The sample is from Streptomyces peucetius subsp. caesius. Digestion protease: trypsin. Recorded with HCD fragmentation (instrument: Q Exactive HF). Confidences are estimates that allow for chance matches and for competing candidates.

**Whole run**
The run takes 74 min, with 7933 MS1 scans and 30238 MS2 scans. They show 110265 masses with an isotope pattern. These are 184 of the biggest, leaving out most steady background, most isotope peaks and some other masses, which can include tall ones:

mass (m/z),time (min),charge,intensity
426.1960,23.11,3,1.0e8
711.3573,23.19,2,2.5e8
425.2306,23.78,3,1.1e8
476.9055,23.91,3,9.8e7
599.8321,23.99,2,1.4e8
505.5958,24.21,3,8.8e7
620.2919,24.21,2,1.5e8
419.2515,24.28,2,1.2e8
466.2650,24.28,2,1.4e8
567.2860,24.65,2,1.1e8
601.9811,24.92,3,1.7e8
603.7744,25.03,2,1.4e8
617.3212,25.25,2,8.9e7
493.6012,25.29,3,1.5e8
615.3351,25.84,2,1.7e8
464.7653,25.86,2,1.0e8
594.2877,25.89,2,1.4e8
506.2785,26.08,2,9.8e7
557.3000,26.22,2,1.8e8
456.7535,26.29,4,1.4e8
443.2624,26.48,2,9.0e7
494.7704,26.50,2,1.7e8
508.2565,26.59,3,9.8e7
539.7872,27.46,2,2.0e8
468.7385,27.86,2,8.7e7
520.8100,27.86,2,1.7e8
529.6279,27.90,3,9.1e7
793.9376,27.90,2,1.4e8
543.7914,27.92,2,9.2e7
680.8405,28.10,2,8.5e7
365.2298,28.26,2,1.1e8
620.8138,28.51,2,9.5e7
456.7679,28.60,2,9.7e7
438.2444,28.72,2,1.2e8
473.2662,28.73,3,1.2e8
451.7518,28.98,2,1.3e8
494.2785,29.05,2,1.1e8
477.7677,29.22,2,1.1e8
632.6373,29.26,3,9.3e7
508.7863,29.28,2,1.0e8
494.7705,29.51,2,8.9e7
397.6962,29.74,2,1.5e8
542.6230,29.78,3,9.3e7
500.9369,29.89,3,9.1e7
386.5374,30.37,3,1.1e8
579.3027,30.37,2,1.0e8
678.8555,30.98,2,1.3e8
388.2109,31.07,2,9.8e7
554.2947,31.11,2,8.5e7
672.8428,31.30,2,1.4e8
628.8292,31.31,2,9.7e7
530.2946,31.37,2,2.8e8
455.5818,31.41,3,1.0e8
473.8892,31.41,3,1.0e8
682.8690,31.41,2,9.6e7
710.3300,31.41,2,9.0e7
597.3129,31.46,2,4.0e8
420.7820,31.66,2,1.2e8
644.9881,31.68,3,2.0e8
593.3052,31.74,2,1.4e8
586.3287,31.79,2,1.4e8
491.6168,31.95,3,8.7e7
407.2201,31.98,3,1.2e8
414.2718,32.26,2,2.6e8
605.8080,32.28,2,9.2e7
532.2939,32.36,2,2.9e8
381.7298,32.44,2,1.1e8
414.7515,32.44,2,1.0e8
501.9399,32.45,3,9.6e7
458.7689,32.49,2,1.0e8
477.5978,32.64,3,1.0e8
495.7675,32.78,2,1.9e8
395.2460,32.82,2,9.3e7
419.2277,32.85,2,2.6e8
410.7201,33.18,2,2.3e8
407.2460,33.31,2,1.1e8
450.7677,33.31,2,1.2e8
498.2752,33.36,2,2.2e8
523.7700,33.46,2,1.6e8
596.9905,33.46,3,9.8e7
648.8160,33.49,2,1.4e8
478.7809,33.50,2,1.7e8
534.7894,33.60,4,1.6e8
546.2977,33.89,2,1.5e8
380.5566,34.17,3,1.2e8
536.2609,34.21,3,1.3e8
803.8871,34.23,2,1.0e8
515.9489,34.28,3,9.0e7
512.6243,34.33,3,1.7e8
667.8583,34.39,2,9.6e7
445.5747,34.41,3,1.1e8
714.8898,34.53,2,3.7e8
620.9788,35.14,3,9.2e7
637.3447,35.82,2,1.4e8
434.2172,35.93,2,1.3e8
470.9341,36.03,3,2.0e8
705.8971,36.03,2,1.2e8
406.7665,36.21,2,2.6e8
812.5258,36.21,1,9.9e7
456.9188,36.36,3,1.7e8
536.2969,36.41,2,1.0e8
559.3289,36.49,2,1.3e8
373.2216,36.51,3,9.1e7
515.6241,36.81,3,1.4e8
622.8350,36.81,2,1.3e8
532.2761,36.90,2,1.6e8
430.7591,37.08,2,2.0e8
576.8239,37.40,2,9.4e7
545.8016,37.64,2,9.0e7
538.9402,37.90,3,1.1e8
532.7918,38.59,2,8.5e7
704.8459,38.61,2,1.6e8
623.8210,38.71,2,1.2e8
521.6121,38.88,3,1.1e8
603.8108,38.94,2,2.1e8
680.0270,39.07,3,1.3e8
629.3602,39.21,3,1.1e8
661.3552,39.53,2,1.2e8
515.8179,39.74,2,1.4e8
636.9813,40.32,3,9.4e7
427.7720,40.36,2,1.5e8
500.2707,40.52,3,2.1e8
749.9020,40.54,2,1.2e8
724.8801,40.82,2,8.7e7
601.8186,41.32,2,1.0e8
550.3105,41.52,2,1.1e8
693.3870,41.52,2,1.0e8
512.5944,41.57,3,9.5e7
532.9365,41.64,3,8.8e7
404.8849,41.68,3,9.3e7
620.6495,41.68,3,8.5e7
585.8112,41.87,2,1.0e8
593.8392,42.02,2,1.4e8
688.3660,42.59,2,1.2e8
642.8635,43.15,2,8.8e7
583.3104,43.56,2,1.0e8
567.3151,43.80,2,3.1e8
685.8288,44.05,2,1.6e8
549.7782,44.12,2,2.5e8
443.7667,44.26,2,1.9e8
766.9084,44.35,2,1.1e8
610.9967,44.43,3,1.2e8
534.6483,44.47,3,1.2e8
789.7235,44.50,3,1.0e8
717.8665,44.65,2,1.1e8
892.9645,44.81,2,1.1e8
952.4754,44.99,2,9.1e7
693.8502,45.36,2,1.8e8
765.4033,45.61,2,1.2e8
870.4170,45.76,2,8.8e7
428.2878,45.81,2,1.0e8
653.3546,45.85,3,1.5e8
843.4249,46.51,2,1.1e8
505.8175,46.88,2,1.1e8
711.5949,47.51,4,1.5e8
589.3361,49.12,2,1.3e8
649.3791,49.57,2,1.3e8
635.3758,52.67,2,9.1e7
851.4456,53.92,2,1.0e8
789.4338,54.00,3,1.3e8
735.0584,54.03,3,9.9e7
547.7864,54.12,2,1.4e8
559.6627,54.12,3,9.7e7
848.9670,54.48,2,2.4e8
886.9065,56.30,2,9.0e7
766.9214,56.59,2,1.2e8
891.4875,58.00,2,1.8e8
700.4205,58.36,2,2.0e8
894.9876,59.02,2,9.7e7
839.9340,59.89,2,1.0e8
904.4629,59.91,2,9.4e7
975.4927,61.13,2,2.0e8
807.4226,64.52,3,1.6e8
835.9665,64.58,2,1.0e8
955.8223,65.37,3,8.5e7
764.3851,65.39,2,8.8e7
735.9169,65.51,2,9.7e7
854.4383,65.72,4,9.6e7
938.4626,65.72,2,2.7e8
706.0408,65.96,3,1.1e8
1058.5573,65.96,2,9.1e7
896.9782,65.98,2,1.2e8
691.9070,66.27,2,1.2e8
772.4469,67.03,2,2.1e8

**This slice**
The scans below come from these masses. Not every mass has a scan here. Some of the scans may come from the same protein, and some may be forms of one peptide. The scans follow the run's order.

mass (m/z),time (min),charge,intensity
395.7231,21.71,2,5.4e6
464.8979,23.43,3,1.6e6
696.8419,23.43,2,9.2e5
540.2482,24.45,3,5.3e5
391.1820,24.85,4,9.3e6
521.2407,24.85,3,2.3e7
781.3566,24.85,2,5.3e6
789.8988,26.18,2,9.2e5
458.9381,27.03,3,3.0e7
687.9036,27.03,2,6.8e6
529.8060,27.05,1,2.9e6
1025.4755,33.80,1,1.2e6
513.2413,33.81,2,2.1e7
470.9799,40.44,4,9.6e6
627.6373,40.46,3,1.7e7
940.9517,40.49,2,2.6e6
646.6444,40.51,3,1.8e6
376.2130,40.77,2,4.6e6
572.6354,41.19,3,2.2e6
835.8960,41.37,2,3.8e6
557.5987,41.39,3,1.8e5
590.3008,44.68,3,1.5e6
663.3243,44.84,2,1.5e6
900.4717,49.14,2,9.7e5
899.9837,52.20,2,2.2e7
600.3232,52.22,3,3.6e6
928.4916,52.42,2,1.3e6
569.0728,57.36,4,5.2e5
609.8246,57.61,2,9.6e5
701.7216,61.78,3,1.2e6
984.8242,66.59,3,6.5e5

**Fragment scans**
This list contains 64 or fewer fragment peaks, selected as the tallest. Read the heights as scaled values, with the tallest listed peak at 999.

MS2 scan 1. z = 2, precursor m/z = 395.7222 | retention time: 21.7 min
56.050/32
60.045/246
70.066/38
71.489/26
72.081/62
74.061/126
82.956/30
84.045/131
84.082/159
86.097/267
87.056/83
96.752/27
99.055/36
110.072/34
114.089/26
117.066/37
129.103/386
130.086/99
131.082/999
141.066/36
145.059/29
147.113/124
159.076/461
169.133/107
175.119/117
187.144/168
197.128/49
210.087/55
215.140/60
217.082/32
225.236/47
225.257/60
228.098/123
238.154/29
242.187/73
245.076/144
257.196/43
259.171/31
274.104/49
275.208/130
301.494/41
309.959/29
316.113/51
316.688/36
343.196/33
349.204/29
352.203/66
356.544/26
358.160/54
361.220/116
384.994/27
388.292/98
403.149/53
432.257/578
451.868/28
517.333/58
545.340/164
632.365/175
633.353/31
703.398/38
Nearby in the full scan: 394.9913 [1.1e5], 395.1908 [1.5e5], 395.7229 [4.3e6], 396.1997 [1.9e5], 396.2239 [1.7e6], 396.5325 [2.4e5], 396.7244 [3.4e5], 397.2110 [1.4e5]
Interpretation: ASEDLKK
Conf.: long shot
Runners-up: ASEDIKK, long shot
Leucine and isoleucine cannot be told apart here.
From: Extracellular solute-binding protein (OGH68_16465, A0ABY6I7L0), if the peptide is right
Fragments explained for the leading candidate:
- 60.05: imm(S)
- 84.05: imm(E-H2O)
- 84.08: imm(K-NH3)
- 86.10: imm(L/I)
- 129.10: y1-H2O
- 130.09: y1-NH3
- 131.08: a2
- 141.07: b2-H2O
- 147.11: y1
- 159.08: b2
- 257.20: y2-H2O
- 275.21: y2
- 316.69: y5^2
- 358.16: int. EDL
- 388.29: y3
- 403.15: b4
- 632.37: y5

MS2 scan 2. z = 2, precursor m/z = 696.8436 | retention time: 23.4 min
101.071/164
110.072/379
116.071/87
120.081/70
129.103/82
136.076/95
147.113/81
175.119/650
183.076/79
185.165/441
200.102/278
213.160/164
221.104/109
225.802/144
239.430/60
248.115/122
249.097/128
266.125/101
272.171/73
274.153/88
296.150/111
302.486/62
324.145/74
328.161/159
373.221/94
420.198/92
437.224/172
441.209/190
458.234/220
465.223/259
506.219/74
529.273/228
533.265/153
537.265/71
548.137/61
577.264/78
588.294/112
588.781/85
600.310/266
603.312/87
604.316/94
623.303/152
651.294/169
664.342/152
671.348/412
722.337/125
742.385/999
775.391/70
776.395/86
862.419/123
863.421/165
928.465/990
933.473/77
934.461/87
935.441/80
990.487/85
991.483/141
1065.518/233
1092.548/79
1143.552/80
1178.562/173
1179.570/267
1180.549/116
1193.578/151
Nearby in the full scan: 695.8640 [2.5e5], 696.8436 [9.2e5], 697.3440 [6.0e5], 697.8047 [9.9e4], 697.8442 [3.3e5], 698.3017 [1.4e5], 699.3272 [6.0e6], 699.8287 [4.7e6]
Interpretation: AQQHWAAAAPADR
Conf.: near certain
Peaks accounted for:
- 101.07: imm(Q)
- 110.07: imm(H)
- 175.12: y1
- 183.08: b2-NH3
- 200.10: b2
- 266.13: int. QH
- 296.15: int. HW-CO
- 324.15: int. HW
- 328.16: b3
- 437.22: a4
- 441.21: y4-NH3
- 458.23: y4
- 465.22: b4
- 529.27: y5
- 533.27: y10^2
- 588.29: y11-H2O^2
- 588.78: y11-NH3^2
- 600.31: y6
- 623.30: a5
- 651.29: b5
- 671.35: y7
- 722.34: b6
- 742.39: y8
- 928.47: y9
- 935.44: b9
- 1065.52: y10
- 1193.58: y11
Apparently also in the isolation window: LVSTGASTATETPR/2 at m/z 695.87, with b2 213.16, y2 272.17, y3 373.22, y5 603.31, y7 775.39, y10 990.49, y12 1178.56

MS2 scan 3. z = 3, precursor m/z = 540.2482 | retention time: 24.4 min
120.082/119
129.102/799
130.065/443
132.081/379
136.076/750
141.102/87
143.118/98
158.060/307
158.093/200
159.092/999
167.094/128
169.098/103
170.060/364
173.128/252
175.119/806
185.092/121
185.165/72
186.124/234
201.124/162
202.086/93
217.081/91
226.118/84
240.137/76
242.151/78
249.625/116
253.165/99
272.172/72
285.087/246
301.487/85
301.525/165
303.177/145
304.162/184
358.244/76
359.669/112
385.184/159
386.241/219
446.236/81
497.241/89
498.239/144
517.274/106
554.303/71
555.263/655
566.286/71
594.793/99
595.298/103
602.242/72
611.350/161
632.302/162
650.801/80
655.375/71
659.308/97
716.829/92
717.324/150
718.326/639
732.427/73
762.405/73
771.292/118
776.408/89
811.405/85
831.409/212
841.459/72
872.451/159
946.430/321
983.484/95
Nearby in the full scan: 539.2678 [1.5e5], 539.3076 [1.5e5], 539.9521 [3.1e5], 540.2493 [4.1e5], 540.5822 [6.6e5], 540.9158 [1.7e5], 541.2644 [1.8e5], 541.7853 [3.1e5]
Interpretation: WDEGGKDIYGH[Carbamidomethyl]ER
Conf.: very likely
From: ATP-dependent 6-phosphofructokinase (pfkA, A0ABY6I228)
Peaks accounted for:
- 136.08: imm(Y)
- 158.09: y1-NH3
- 159.09: imm(W)
- 175.12: y1
- 186.12: int. GK
- 249.63: y3^2
- 304.16: y2
- 359.67: y5^2
- 498.24: y3
- 555.26: y4
- 566.29: y9^2
- 594.79: y10^2
- 595.30: y10^2 M+1
- 650.80: y11-NH3^2
- 659.31: y11^2
- 716.83: y12^2
- 717.32: y12^2 M+1
- 718.33: y5
- 771.29: b7-NH3
- 831.41: y6
- 946.43: y7

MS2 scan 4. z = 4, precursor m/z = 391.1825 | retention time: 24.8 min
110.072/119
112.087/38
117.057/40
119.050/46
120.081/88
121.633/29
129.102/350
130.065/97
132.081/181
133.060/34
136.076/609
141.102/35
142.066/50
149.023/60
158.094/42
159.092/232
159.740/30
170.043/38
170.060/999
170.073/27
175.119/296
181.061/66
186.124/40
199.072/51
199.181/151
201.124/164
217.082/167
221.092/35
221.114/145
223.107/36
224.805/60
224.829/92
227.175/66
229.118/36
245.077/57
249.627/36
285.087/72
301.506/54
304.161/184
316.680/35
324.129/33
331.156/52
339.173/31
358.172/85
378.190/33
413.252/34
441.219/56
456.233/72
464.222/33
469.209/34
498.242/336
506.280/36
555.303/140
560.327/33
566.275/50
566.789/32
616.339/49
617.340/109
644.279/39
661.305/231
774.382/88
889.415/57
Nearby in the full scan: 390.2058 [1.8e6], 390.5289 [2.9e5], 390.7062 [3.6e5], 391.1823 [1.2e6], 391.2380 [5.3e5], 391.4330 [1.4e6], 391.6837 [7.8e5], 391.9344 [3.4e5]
Relative to scan 3, the neutral mass is about 57.02 Da lighter. Shared peaks include that scan's y1 and y2. Shifted by that mass, divided by the ion's charge: scan 3's y3 to 441.22, y3^2 to 221.11, y4 to 498.24, y5 to 661.31, y5^2 to 331.16.
Interpretation: WDEGGKDIYGHER
Conf.: near certain
From: ATP-dependent 6-phosphofructokinase (pfkA, A0ABY6I228)
Peaks accounted for:
- 110.07: imm(H)
- 112.09: imm(R-NH3)
- 136.08: imm(Y)
- 158.09: y1-NH3
- 159.09: imm(W)
- 175.12: y1
- 221.11: y3^2
- 249.63: y4^2
- 304.16: y2
- 324.13: int. GHE
- 331.16: y5^2
- 358.17: int. GGKD
- 441.22: y3
- 498.24: y4
- 566.28: y10^2
- 644.28: y5-NH3
- 661.31: y5
- 774.38: y6
- 889.42: y7

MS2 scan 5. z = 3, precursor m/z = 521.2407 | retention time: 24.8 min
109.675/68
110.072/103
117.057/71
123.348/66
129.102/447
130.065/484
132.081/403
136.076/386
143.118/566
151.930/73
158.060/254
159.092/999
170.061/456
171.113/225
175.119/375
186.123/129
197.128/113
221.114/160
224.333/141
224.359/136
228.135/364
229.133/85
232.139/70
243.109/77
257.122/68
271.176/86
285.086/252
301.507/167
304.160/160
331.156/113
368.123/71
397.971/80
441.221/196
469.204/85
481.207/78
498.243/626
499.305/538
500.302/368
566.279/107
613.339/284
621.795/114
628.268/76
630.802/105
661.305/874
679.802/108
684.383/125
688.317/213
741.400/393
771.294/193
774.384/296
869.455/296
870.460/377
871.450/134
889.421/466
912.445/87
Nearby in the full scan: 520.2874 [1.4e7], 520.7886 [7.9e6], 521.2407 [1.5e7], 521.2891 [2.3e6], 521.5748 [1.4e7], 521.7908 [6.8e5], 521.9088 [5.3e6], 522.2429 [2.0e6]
Same neutral mass as scan 4, in a different charge state and at about the same time. The peaks in common include scan 4's y3, y3^2, y4, y5, y5^2, y6, y7 and y10^2.
Interpretation: WDEGGKDIYGHER
Conf.: near certain
From: ATP-dependent 6-phosphofructokinase (pfkA, A0ABY6I228)
Peaks accounted for:
- 110.07: imm(H)
- 136.08: imm(Y)
- 159.09: imm(W)
- 175.12: y1
- 186.12: int. GK
- 221.11: y3^2
- 304.16: y2
- 331.16: y5^2
- 441.22: y3
- 498.24: y4
- 566.28: y10^2
- 621.80: y11-H2O^2
- 630.80: y11^2
- 661.31: y5
- 679.80: y12-NH3^2
- 688.32: y12^2
- 771.29: b7-NH3
- 774.38: y6
- 889.42: y7

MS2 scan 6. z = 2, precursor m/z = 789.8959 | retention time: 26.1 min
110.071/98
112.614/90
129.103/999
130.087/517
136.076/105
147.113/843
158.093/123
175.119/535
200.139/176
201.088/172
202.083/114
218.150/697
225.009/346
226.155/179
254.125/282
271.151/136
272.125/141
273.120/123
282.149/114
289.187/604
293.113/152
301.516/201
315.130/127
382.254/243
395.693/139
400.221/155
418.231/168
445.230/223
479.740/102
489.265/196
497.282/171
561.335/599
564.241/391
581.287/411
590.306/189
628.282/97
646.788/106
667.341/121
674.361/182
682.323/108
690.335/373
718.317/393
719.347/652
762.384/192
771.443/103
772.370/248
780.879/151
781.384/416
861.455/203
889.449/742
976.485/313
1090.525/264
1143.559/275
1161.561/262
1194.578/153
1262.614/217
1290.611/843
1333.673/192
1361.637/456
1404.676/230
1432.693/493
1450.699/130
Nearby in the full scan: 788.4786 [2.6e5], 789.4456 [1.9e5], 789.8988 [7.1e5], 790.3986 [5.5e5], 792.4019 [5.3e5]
Interpretation: NRYGVEAVSNAEAAK
Conf.: near certain
Peaks accounted for:
- 129.10: y1-H2O
- 130.09: y1-NH3
- 136.08: imm(Y)
- 147.11: y1
- 200.14: y2-H2O
- 201.09: int. EA
- 202.08: int. SN
- 218.15: y2
- 254.13: b2-NH3
- 271.15: b2
- 272.13: int. AEA
- 273.12: int. SNA
- 289.19: y3
- 315.13: int. NAE
- 395.69: b7^2
- 400.22: y4-H2O
- 418.23: y4
- 445.23: b8^2
- 479.74: b9-H2O^2
- 489.27: y5
- 581.29: b11^2
- 590.31: b5
- 690.34: y7
- 719.35: b6
- 772.37: b7-H2O
- 781.38: p-NH3^2
- 861.46: a8
- 889.45: b8
- 976.49: b9
- 1090.53: b10
- 1143.56: b11-H2O
- 1161.56: b11
- 1262.61: a12
- 1290.61: b12
- 1361.64: b13
- 1404.68: a14
- 1432.69: b14

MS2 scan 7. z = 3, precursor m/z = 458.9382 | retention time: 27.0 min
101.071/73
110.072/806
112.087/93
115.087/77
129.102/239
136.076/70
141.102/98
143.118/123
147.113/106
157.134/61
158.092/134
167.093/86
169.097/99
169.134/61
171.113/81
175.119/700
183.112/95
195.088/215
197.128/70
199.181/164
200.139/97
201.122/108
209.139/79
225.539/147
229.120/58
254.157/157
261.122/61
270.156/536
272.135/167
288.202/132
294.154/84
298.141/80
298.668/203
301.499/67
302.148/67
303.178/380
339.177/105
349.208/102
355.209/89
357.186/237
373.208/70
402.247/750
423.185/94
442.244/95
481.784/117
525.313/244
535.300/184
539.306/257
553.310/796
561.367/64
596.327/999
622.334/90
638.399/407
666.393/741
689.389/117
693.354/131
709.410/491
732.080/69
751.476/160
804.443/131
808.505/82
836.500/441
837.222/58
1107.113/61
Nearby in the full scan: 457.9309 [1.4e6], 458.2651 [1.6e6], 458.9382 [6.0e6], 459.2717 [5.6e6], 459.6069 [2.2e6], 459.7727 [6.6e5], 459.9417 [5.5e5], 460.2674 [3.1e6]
Interpretation: EARPVILGHVQR
Conf.: near certain
From: ATP-dependent 6-phosphofructokinase (pfkA, A0ABY6I228)
Peaks accounted for:
- 101.07: imm(Q)
- 110.07: imm(H)
- 112.09: imm(R-NH3)
- 143.12: int. LG-CO
- 158.09: y1-NH3
- 167.09: int. GH-CO
- 169.13: int. PV-CO
- 171.11: int. LG
- 175.12: y1
- 195.09: int. GH
- 197.13: int. PV
- 270.16: y4^2
- 294.15: int. GHV
- 298.67: y5^2
- 303.18: y2
- 339.18: b3-H2O
- 355.21: y6^2
- 357.19: b3
- 402.25: y3
- 525.31: a5
- 535.30: b5-H2O
- 539.31: y4
- 553.31: b5
- 596.33: y5
- 638.40: a6
- 666.39: b6
- 709.41: y6
- 808.51: a8
- 836.50: b8

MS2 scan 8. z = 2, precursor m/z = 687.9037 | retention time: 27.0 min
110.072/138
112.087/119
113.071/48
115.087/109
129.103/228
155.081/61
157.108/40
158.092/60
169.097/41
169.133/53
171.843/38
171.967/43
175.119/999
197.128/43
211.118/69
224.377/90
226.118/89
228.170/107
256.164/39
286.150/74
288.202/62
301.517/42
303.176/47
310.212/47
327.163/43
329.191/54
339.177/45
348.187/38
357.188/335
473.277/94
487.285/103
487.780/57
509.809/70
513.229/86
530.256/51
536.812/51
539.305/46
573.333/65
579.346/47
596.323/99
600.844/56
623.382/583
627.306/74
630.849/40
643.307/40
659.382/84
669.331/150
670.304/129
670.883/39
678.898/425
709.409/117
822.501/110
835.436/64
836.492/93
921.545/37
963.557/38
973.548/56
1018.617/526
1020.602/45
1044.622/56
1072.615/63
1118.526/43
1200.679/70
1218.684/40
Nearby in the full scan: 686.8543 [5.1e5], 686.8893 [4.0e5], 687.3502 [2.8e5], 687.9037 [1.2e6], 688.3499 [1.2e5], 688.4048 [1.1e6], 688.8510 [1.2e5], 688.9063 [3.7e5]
Same neutral mass as scan 7, at another charge and at about the same time. Recurring here: that scan's b3, b8, y1, y2, y4, y5 and y6.
Interpretation: EARPVILGHVQR
Conf.: near certain
From: ATP-dependent 6-phosphofructokinase (pfkA, A0ABY6I228)
Peaks accounted for:
- 110.07: imm(H)
- 112.09: imm(R-NH3)
- 157.11: y1-H2O
- 158.09: y1-NH3
- 169.13: int. PV-CO
- 175.12: y1
- 197.13: int. PV
- 286.15: y2-NH3
- 303.18: y2
- 310.21: int. PVI
- 329.19: a3
- 339.18: b3-H2O
- 357.19: b3
- 487.29: b9^2
- 509.81: y9^2
- 536.81: b10^2
- 539.31: y4
- 579.35: y10-NH3^2
- 596.32: y5
- 600.84: b11^2
- 623.38: y11^2
- 678.90: p-H2O^2
- 709.41: y6
- 822.50: y7
- 836.49: b8
- 921.55: y8
- 973.55: b9
- 1018.62: y9
- 1044.62: a10
- 1072.62: b10
- 1200.68: b11

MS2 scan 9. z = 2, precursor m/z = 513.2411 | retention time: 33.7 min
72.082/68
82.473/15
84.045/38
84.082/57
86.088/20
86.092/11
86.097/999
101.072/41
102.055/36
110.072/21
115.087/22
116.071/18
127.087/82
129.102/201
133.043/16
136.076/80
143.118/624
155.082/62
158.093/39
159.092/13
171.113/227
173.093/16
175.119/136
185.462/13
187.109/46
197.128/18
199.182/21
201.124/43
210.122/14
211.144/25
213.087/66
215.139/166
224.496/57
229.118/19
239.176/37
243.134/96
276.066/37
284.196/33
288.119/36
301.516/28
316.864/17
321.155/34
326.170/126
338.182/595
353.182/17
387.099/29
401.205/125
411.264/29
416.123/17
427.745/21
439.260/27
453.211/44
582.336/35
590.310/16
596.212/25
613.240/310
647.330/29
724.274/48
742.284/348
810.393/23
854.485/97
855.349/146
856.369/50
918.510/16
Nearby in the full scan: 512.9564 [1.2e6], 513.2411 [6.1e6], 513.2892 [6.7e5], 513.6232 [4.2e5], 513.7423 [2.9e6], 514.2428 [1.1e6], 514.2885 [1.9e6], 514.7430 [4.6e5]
Interpretation: GLLEC[Carbamidomethyl]DYR
Conf.: near certain
From: ATP-dependent 6-phosphofructokinase (pfkA, A0ABY6I228)
Peaks accounted for:
- 84.05: imm(E-H2O)
- 86.10: imm(L/I)
- 102.06: imm(E)
- 133.04: imm(C(cam))
- 136.08: imm(Y)
- 143.12: a2
- 158.09: y1-NH3
- 171.11: b2
- 175.12: y1
- 215.14: int. LE-CO
- 243.13: int. LE
- 276.07: int. C[Carbamidomethyl]D
- 284.20: b3
- 321.16: y2-NH3
- 338.18: y2
- 453.21: y3
- 596.21: y4-NH3
- 613.24: y4
- 724.27: y5-H2O
- 742.28: y5

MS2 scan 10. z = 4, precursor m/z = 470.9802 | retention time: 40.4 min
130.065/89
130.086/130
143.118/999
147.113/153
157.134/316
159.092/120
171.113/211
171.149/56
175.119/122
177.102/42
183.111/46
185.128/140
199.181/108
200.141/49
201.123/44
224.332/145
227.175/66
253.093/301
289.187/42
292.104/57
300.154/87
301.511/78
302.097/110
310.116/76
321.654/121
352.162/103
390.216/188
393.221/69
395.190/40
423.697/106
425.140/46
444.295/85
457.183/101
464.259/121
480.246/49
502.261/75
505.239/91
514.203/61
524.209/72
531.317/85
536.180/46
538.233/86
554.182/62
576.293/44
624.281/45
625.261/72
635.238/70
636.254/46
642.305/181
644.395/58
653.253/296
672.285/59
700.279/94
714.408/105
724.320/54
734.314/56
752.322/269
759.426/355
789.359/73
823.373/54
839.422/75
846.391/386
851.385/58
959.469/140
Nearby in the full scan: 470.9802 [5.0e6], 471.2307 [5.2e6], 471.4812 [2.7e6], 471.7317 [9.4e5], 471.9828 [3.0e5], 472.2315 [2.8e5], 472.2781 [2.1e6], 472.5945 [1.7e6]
Interpretation: AVVDHGDEVIGFHDGWK
Conf.: near certain
From: ATP-dependent 6-phosphofructokinase (pfkA, A0ABY6I228)
Peaks accounted for:
- 130.09: y1-NH3
- 143.12: a2
- 147.11: y1
- 159.09: imm(W)
- 171.11: b2
- 253.09: int. DH
- 302.10: int. GDE
- 310.12: int. DHG
- 321.65: y5^2
- 352.16: int. VDH
- 390.22: y3
- 395.19: y6^2
- 423.70: y7^2
- 425.14: int. DHGD
- 457.18: int. GFHD
- 480.25: y8^2
- 505.24: y4
- 624.28: y5-H2O
- 625.26: y5-NH3
- 642.31: y5
- 789.36: y6
- 823.37: b8
- 846.39: y7
- 959.47: y8

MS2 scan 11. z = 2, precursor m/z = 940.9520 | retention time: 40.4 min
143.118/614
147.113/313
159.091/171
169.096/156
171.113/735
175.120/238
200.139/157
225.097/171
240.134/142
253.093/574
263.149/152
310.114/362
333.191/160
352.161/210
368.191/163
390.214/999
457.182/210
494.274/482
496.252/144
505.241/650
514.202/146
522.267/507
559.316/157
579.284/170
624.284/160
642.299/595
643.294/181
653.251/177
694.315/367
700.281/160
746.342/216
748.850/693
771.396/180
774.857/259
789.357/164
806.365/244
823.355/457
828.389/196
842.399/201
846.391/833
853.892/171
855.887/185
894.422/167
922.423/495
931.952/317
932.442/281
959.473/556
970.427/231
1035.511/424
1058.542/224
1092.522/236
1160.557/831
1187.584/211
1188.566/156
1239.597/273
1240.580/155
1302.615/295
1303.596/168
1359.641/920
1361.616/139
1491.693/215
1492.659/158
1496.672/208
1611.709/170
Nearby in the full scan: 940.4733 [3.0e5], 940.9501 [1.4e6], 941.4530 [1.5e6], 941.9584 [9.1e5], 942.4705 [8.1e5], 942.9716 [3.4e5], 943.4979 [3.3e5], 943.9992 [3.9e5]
The same neutral mass as scan 10, in a different charge state and at about the same time. The peaks in common include that scan's b8, y1, y3, y4, y5, y6, y7 and y8.
Interpretation: AVVDHGDEVIGFHDGWK
Conf.: near certain
From: ATP-dependent 6-phosphofructokinase (pfkA, A0ABY6I228)
Peaks accounted for:
- 143.12: a2
- 147.11: y1
- 159.09: imm(W)
- 171.11: b2
- 225.10: int. DH-CO
- 253.09: int. DH
- 310.11: int. DHG
- 333.19: y2
- 352.16: int. VDH
- 390.21: y3
- 457.18: int. GFHD
- 494.27: a5
- 505.24: y4
- 522.27: b5
- 579.28: b6
- 624.28: y5-H2O
- 642.30: y5
- 643.29: y11-NH3^2
- 694.32: b7
- 746.34: b14^2
- 748.85: y13^2
- 774.86: b15^2
- 789.36: y6
- 806.37: y14^2
- 823.36: b8
- 828.39: y7-H2O
- 846.39: y7
- 855.89: y15^2
- 922.42: b9
- 931.95: p-H2O^2
- 932.44: p-NH3^2
- 959.47: y8
- 1035.51: b10
- 1058.54: y9
- 1092.52: b11
- 1187.58: y10
- 1239.60: b12
- 1302.62: y11
- 1359.64: y12
- 1491.69: b14
- 1496.67: y13
- 1611.71: y14

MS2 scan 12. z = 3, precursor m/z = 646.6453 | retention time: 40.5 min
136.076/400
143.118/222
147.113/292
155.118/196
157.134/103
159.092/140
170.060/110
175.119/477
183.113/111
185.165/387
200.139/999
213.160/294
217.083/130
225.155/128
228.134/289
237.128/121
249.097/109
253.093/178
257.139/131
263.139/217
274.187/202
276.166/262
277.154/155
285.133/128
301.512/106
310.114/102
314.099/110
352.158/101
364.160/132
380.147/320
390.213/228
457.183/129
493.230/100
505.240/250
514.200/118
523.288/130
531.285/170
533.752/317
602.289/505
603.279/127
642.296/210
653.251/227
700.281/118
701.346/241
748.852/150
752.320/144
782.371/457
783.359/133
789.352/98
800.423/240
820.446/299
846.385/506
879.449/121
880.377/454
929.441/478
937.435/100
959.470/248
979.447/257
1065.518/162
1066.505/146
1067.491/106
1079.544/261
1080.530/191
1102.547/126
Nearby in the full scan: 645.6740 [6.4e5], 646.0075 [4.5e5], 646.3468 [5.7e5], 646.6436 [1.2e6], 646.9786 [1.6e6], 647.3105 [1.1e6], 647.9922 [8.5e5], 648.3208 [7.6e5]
Against scan 10, the neutral mass is about 57.02 Da heavier. The peaks in common include that scan's y1, y3, y4, y5, y6, y7 and y8. Shifted by that mass: scan 10's b2 to 228.13, b8 to 880.38.
Interpretation: [Carbamidomethyl]-AVVDHGDEVIGFHDGWK
Conf.: likely
From: ATP-dependent 6-phosphofructokinase (pfkA, A0ABY6I228), if the peptide is right
Peaks accounted for:
- 147.11: y1
- 159.09: imm(W)
- 200.14: a2
- 228.13: b2
- 310.11: int. DHG
- 352.16: int. VDH
- 390.21: y3
- 457.18: int. GFHD
- 505.24: y4
- 642.30: y5
- 748.85: y13^2
- 789.35: y6
- 846.39: y7
- 880.38: b8
- 959.47: y8
- 979.45: b9

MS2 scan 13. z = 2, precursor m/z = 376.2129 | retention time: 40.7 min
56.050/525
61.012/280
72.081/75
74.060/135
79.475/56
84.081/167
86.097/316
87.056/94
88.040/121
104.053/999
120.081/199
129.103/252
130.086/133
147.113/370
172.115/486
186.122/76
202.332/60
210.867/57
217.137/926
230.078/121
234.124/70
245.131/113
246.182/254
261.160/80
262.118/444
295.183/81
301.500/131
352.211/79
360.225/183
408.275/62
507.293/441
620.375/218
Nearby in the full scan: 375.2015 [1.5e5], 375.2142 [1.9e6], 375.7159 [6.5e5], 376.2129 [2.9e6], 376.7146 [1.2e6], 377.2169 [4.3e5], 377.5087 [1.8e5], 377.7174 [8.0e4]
Interpretation: unknown

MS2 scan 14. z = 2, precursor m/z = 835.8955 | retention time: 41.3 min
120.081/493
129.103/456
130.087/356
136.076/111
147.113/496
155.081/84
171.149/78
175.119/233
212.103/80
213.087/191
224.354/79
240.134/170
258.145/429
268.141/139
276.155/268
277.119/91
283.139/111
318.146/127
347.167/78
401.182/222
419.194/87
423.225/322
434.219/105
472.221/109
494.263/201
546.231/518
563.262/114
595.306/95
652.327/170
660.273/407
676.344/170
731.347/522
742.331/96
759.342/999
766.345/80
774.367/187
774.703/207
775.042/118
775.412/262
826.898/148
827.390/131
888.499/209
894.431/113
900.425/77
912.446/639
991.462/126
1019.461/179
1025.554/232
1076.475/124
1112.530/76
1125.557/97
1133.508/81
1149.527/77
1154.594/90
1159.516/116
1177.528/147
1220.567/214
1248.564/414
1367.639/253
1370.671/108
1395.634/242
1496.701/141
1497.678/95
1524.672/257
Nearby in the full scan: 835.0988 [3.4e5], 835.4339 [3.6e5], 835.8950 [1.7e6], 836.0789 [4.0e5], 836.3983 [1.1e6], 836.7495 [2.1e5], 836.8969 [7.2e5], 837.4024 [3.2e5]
Interpretation: [Gln->pyro-Glu]-QRYDNVPYGTAFEK
Conf.: near certain
Peaks accounted for:
- 120.08: imm(F)
- 129.10: y1-H2O
- 130.09: y1-NH3
- 136.08: imm(Y)
- 147.11: y1
- 258.15: y2-H2O
- 268.14: b2
- 276.16: y2
- 277.12: int. FE
- 318.15: int. PYG
- 419.19: int. PYGT
- 423.23: y3
- 494.26: y4
- 546.23: b4
- 595.31: y5
- 652.33: y6
- 660.27: b5
- 731.35: a6
- 759.34: b6
- 894.43: y8-H2O
- 912.45: y8
- 991.46: a8
- 1019.46: b8
- 1076.48: b9
- 1125.56: y10
- 1149.53: a10
- 1159.52: b10-H2O
- 1177.53: b10
- 1220.57: a11
- 1248.56: b11
- 1367.64: a12
- 1395.63: b12
- 1524.67: b13
Apparently also in the isolation window: ATQDTEHLVLEMGAR/2 at m/z 835.92, with y1 175.12, y4 434.22, y5 563.26, y6 676.34, y7 775.41, y8 888.50, y9 1025.55, y10 1154.59, y12 1370.67, b14 1496.70

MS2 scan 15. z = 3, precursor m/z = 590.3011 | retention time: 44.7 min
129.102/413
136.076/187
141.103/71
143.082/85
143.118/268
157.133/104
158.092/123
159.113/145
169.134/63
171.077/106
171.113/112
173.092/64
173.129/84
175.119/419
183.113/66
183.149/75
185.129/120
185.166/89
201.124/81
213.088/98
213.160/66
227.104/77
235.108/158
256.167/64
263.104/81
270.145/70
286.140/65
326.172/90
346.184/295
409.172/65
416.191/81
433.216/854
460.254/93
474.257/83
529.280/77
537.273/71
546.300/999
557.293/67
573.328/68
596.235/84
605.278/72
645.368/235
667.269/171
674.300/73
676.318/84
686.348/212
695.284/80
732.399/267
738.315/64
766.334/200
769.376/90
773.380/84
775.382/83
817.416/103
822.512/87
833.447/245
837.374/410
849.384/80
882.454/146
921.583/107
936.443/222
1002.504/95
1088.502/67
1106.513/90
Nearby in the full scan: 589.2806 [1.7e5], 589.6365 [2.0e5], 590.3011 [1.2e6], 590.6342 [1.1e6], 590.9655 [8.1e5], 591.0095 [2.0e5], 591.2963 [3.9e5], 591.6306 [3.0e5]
Interpretation: no peptide assigned

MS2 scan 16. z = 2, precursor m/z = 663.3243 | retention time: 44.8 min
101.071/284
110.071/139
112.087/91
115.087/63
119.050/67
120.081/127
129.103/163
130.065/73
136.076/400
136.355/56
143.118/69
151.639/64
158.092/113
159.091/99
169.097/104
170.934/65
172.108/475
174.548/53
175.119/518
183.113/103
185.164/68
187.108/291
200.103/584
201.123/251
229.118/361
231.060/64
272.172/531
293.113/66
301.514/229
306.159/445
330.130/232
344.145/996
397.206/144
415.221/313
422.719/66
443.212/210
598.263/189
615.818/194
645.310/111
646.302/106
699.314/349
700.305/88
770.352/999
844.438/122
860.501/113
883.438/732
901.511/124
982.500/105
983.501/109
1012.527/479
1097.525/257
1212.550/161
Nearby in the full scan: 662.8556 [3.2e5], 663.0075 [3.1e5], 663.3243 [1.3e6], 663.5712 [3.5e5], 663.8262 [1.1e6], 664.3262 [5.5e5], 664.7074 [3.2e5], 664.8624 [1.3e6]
Interpretation: IDDVIATYEMR
Conf.: near certain
Peaks accounted for:
- 112.09: imm(R-NH3)
- 136.08: imm(Y)
- 158.09: y1-NH3
- 175.12: y1
- 201.12: a2
- 229.12: b2
- 231.06: int. DD
- 293.11: int. YE
- 306.16: y2
- 330.13: int. DDV
- 344.15: b3
- 415.22: a4
- 443.21: b4
- 598.26: y4
- 699.31: y5
- 770.35: y6
- 883.44: y7
- 982.50: y8
- 983.50: y8 M+1
- 1097.53: y9
- 1212.55: y10

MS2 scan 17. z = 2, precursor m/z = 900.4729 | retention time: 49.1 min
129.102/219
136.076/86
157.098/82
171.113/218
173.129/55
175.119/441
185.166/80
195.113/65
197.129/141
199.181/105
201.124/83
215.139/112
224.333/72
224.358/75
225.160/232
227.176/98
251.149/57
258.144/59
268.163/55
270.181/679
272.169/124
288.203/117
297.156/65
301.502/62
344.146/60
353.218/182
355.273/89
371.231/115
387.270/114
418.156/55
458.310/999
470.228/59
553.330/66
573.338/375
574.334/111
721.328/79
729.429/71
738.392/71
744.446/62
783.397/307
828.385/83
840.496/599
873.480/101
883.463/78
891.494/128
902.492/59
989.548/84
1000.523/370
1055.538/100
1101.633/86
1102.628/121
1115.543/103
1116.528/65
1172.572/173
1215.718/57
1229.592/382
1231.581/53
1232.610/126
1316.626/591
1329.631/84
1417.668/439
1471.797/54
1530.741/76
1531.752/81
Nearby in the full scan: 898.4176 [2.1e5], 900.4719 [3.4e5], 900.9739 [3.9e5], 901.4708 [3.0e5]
Interpretation: IGVLTSGGDC[Carbamidomethyl]PGLN[Deamidated]AVIR
Conf.: near certain
From: ATP-dependent 6-phosphofructokinase (pfkA, A0ABY6I228)
Peaks accounted for:
- 129.10: int. GV-CO
- 157.10: int. GV
- 171.11: b2
- 175.12: y1
- 197.13: int. LT-H2O
- 215.14: int. LT
- 268.16: int. PGL
- 270.18: b3
- 288.20: y2
- 371.23: int. GVLT
- 387.27: y3
- 458.31: y4
- 553.33: b6-H2O
- 573.34: y5
- 840.50: y8
- 1000.52: y9
- 1115.54: y10
- 1172.57: y11
- 1229.59: y12
- 1316.63: y13
- 1417.67: y14
- 1530.74: y15
- 1531.75: y15 M+1

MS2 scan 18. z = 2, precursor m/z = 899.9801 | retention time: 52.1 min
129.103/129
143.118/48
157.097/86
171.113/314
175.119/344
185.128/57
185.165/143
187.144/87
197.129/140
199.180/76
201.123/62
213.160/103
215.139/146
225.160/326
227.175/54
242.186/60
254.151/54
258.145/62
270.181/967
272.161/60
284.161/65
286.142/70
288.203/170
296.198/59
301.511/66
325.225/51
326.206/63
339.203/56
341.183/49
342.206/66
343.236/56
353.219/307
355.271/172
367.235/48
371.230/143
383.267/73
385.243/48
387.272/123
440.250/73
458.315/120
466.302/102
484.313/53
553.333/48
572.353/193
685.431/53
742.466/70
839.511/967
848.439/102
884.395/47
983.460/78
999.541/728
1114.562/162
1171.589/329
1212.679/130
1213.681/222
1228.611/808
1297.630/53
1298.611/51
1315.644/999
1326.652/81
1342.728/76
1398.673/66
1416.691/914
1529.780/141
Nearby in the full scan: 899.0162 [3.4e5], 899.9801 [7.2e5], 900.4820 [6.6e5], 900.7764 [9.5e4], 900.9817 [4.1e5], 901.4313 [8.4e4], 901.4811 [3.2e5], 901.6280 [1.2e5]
Against scan 17, this peptide measures about 0.99 Da lighter. Shared peaks include scan 17's b2, b3, y1, y2 and y3. Shifted by that mass: scan 17's y5 to 572.35, y8 to 839.51, y9 to 999.54, y10 to 1114.56, y11 to 1171.59.
Interpretation: IGVLTSGGDC[Carbamidomethyl]PGLNAVIR
Conf.: near certain
From: ATP-dependent 6-phosphofructokinase (pfkA, A0ABY6I228)
Peaks accounted for:
- 129.10: int. GV-CO
- 143.12: a2
- 157.10: int. GV
- 171.11: b2
- 175.12: y1
- 185.17: int. VL-CO
- 187.14: int. LT-CO
- 197.13: int. LT-H2O
- 213.16: int. VL
- 215.14: int. LT
- 242.19: a3
- 270.18: b3
- 288.20: y2
- 355.27: a4
- 371.23: int. GVLT
- 383.27: b4
- 387.27: y3
- 466.30: b5-H2O
- 484.31: b5
- 553.33: b6-H2O
- 572.35: y5
- 685.43: y6
- 839.51: y8
- 999.54: y9
- 1114.56: y10
- 1171.59: y11
- 1228.61: y12
- 1297.63: y13-H2O
- 1298.61: y13-NH3
- 1315.64: y13
- 1398.67: y14-H2O
- 1416.69: y14
- 1529.78: y15

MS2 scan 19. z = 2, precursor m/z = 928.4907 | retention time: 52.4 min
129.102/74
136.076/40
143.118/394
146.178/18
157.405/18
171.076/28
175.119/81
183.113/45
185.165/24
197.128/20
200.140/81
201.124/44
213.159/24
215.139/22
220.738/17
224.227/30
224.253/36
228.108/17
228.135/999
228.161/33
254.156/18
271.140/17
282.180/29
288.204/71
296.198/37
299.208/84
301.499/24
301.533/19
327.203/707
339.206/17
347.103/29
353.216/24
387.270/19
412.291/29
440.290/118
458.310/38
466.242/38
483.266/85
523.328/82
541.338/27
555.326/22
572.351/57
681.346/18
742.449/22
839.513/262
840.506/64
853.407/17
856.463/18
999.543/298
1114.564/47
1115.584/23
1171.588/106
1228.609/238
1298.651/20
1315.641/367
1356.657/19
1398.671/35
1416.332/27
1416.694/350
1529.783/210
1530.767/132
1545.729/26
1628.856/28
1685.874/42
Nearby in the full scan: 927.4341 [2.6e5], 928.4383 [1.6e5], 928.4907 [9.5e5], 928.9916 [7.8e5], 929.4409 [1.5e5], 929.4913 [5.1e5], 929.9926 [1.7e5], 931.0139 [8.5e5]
Relative to scan 18, the neutral mass is about 57.02 Da heavier. Recurring here: that scan's y8, y9, y10, y11, y12, y13, y14 and y15. Moved by the same mass: scan 18's b2 to 228.14, b3 to 327.20, b4 to 440.29, b5 to 541.34, y6 to 742.45 (y7 here).
Interpretation: [Carbamidomethyl]-IGVLTSGGDC[Carbamidomethyl]PGLNAVIR
Conf.: very likely
From: ATP-dependent 6-phosphofructokinase (pfkA, A0ABY6I228)
Peaks accounted for:
- 143.12: a1
- 175.12: y1
- 185.17: int. VL-CO
- 197.13: int. LT-H2O
- 200.14: a2
- 213.16: int. VL
- 215.14: int. LT
- 228.14: b2
- 288.20: y2
- 299.21: a3
- 327.20: b3
- 387.27: y3
- 412.29: a4
- 440.29: b4
- 458.31: y4
- 523.33: b5-H2O
- 541.34: b5
- 555.33: y5-NH3
- 572.35: y5
- 742.45: y7
- 839.51: y8
- 999.54: y9
- 1114.56: y10
- 1171.59: y11
- 1228.61: y12
- 1315.64: y13
- 1398.67: b14
- 1416.69: y14
- 1529.78: y15
- 1628.86: y16
- 1685.87: y17

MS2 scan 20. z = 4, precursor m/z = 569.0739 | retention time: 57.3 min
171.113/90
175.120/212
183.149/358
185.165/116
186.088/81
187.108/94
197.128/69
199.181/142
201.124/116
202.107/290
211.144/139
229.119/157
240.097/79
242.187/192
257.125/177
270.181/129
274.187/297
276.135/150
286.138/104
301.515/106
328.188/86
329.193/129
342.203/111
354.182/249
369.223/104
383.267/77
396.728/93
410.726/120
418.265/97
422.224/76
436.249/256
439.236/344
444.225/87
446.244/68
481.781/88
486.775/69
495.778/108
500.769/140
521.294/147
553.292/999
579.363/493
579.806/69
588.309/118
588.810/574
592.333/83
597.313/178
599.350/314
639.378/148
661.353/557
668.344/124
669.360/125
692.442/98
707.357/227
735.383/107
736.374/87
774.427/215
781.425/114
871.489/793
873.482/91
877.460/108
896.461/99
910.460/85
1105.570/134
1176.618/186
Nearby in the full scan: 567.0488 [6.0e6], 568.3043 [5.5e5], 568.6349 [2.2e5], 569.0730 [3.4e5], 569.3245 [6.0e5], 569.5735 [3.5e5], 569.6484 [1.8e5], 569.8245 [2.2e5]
Interpretation: ARGHVADLGLDAIIPIGGEGTLK
Conf.: near certain
From: ATP-dependent 6-phosphofructokinase (pfkA, A0ABY6I228)
Peaks accounted for:
- 171.11: int. VA
- 183.15: int. IP-CO
- 201.12: y4-NH3^2
- 211.14: int. IP
- 229.12: int. DL
- 242.19: y2-H2O
- 286.14: int. VAD
- 354.18: b7^2
- 410.73: b8^2
- 418.27: y4
- 422.22: b4
- 436.25: y9^2
- 439.24: b9^2
- 486.78: b10-H2O^2
- 495.78: b10^2
- 521.29: b5
- 553.29: b11^2
- 579.81: b12-H2O^2
- 588.81: b12^2
- 592.33: b6
- 661.35: y7
- 707.36: b7
- 774.43: y8
- 871.49: y9
- 877.46: b9
- 1105.57: b11
- 1176.62: b12

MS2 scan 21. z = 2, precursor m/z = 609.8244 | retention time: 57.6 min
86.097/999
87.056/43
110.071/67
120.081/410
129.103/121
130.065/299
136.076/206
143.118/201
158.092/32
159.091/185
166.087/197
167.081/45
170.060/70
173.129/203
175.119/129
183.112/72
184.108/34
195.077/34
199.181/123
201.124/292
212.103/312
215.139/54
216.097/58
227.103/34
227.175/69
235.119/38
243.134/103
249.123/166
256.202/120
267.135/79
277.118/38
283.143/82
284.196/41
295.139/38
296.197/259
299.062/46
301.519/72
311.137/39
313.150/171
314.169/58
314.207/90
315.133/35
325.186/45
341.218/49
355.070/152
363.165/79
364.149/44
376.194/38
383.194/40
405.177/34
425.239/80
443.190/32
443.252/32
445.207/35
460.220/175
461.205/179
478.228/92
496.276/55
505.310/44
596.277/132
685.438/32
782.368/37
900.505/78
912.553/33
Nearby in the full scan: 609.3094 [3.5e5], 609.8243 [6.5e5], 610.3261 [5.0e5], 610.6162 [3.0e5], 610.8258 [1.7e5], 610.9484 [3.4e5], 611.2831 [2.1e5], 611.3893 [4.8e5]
Interpretation: not identified

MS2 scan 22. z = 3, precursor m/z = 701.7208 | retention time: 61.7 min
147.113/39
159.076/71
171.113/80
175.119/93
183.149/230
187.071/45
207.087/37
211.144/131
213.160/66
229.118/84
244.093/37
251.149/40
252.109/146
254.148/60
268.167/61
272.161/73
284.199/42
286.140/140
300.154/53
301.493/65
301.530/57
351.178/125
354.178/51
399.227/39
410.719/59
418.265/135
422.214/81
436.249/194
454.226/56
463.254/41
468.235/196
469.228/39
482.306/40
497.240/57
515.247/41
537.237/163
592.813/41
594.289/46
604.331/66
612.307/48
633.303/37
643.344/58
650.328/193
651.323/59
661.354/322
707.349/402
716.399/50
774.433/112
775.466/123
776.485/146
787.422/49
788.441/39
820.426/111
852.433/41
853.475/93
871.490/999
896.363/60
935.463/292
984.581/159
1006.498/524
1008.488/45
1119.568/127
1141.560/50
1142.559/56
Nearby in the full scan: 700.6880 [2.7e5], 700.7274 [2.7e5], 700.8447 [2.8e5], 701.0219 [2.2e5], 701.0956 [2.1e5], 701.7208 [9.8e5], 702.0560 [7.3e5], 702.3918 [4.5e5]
Relative to scan 20, the neutral mass is about 170.13 Da lighter. Recurring here: scan 20's y4, y7, y8, y9 and y9^2. Shifted by that mass, divided by the ion's charge: scan 20's b5 to 351.18 (b3 here), b6 to 422.21 (b4 here), b7 to 537.24 (b5 here), b9 to 707.35 (b7 here), b9^2 to 354.18 (b7^2 here).
Interpretation: [Carbamidomethyl]-GHVADLGLDAIIPIGGEGTLK
Conf.: toss-up
Runners-up: GH[Carbamidomethyl]VADLGLDAIIPIGGEGTLK, long shot
Same sequence; the site is what is uncertain.
From: ATP-dependent 6-phosphofructokinase (pfkA, A0ABY6I228), if the peptide is right
Fragments explained for the leading candidate:
- 147.11: y1
- 159.08: int. GT
- 171.11: int. VA
- 183.15: int. IP-CO
- 187.07: int. AD
- 211.14: int. IP
- 229.12: int. DL
- 244.09: int. GGE
- 252.11: b2
- 254.15: int. GTL-H2O
- 268.17: int. PIG
- 272.16: int. GTL
- 284.20: int. LGL
- 286.14: int. VAD
- 300.15: int. ADL
- 351.18: b3
- 354.18: b7^2
- 399.23: int. VADL
- 410.72: b8^2
- 418.27: y4
- 422.21: b4
- 436.25: y9^2
- 468.24: b9^2
- 537.24: b5
- 604.33: y6
- 643.34: y7-H2O
- 650.33: b6
- 661.35: y7
- 707.35: b7
- 774.43: y8
- 820.43: b8
- 853.48: y9-H2O
- 871.49: y9
- 935.46: b9
- 984.58: y10
- 1006.50: b10
- 1119.57: b11

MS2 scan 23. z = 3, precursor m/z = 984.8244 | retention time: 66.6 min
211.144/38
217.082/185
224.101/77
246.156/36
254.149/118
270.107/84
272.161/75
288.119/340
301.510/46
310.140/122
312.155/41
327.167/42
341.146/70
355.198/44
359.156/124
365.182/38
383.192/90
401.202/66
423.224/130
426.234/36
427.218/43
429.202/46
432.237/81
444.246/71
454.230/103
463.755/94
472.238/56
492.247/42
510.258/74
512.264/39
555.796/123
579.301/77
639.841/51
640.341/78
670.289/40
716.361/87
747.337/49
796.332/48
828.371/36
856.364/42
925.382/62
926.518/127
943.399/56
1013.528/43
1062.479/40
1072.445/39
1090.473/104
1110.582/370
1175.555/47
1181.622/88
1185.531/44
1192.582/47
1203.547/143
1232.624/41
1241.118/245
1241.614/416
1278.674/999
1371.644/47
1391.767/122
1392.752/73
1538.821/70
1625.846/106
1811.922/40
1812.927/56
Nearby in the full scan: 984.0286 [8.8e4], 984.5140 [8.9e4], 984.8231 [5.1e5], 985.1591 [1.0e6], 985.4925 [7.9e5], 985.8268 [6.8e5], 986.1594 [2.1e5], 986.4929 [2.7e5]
Interpretation: ALSEAPPDLSC[Carbamidomethyl]WSFLPAPSPLHFWAR
Conf.: near certain
Peaks accounted for:
- 211.14: int. LP
- 217.08: int. SE
- 246.16: y2
- 254.15: b3-H2O
- 270.11: int. SEA-H2O
- 272.16: b3
- 288.12: int. SEA
- 310.14: int. PPD
- 383.19: b4-H2O
- 401.20: b4
- 423.22: int. PPDL
- 432.24: y3
- 444.25: a5
- 454.23: b5-H2O
- 463.76: y7^2
- 472.24: b5
- 510.26: int. PPDLS
- 555.80: y9^2
- 579.30: y4
- 639.84: y11^2
- 640.34: y11^2 M+1
- 670.29: int. PPDLSC[Carbamidomethyl]
- 716.36: y5
- 1013.53: y8
- 1110.58: y9
- 1181.62: y10
- 1192.58: y20^2
- 1241.12: y21^2
- 1241.61: y21^2 M+1
- 1278.67: y11
- 1391.77: y12
- 1538.82: y13
- 1625.85: y14
- 1811.92: y15
- 1812.93: y15 M+1

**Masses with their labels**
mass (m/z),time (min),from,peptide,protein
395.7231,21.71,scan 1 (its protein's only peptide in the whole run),ASEDLKK (only a guess),"Extracellular solute-binding protein (A0ABY6I7L0), if the peptide is right (rests on one peptide)"
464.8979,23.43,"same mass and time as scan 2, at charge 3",AQQHWAAAAPADR,-
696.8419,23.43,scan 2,AQQHWAAAAPADR,-
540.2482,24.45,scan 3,WDEGGKDIYGH[Carbamidomethyl]ER,pfkA
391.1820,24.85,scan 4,WDEGGKDIYGHER,pfkA
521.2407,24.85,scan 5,WDEGGKDIYGHER,pfkA
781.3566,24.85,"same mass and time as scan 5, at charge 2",WDEGGKDIYGHER,pfkA
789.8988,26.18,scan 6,NRYGVEAVSNAEAAK,-
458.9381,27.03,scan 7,EARPVILGHVQR,pfkA
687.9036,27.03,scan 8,EARPVILGHVQR,pfkA
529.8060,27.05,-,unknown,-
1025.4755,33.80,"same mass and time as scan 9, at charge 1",GLLEC[Carbamidomethyl]DYR,pfkA
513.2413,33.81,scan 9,GLLEC[Carbamidomethyl]DYR,pfkA
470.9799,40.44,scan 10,AVVDHGDEVIGFHDGWK,pfkA
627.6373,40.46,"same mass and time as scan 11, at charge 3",AVVDHGDEVIGFHDGWK,pfkA
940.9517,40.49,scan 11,AVVDHGDEVIGFHDGWK,pfkA
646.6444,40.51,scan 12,[Carbamidomethyl]-AVVDHGDEVIGFHDGWK (uncertain),"pfkA, if the peptide is right"
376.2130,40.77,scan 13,unknown,-
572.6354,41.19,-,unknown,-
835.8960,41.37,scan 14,[Gln->pyro-Glu]-QRYDNVPYGTAFEK,-
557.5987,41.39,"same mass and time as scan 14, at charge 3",[Gln->pyro-Glu]-QRYDNVPYGTAFEK,-
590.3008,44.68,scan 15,unknown,-
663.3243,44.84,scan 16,IDDVIATYEMR,-
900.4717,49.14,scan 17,IGVLTSGGDC[Carbamidomethyl]PGLN[Deamidated]AVIR,pfkA
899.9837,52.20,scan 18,IGVLTSGGDC[Carbamidomethyl]PGLNAVIR,pfkA
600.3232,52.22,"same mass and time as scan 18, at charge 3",IGVLTSGGDC[Carbamidomethyl]PGLNAVIR,pfkA
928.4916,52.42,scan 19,[Carbamidomethyl]-IGVLTSGGDC[Carbamidomethyl]PGLNAVIR,pfkA
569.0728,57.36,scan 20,ARGHVADLGLDAIIPIGGEGTLK,pfkA
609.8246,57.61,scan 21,unknown,-
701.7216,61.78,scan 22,[Carbamidomethyl]-GHVADLGLDAIIPIGGEGTLK (uncertain),"pfkA, if the peptide is right"
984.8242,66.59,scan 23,ALSEAPPDLSC[Carbamidomethyl]WSFLPAPSPLHFWAR,-

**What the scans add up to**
- Scans 3, 4, 5, 7, 8, 9, 10, 11, 17, 18, 19 and 20: 6 peptides of ATP-dependent 6-phosphofructokinase (pfkA, A0ABY6I228). These scans cover residues 3-20, 26-50, 85-107, 233-245 and 264-275 of its 341 residues. Scans 12 and 22 may belong here too.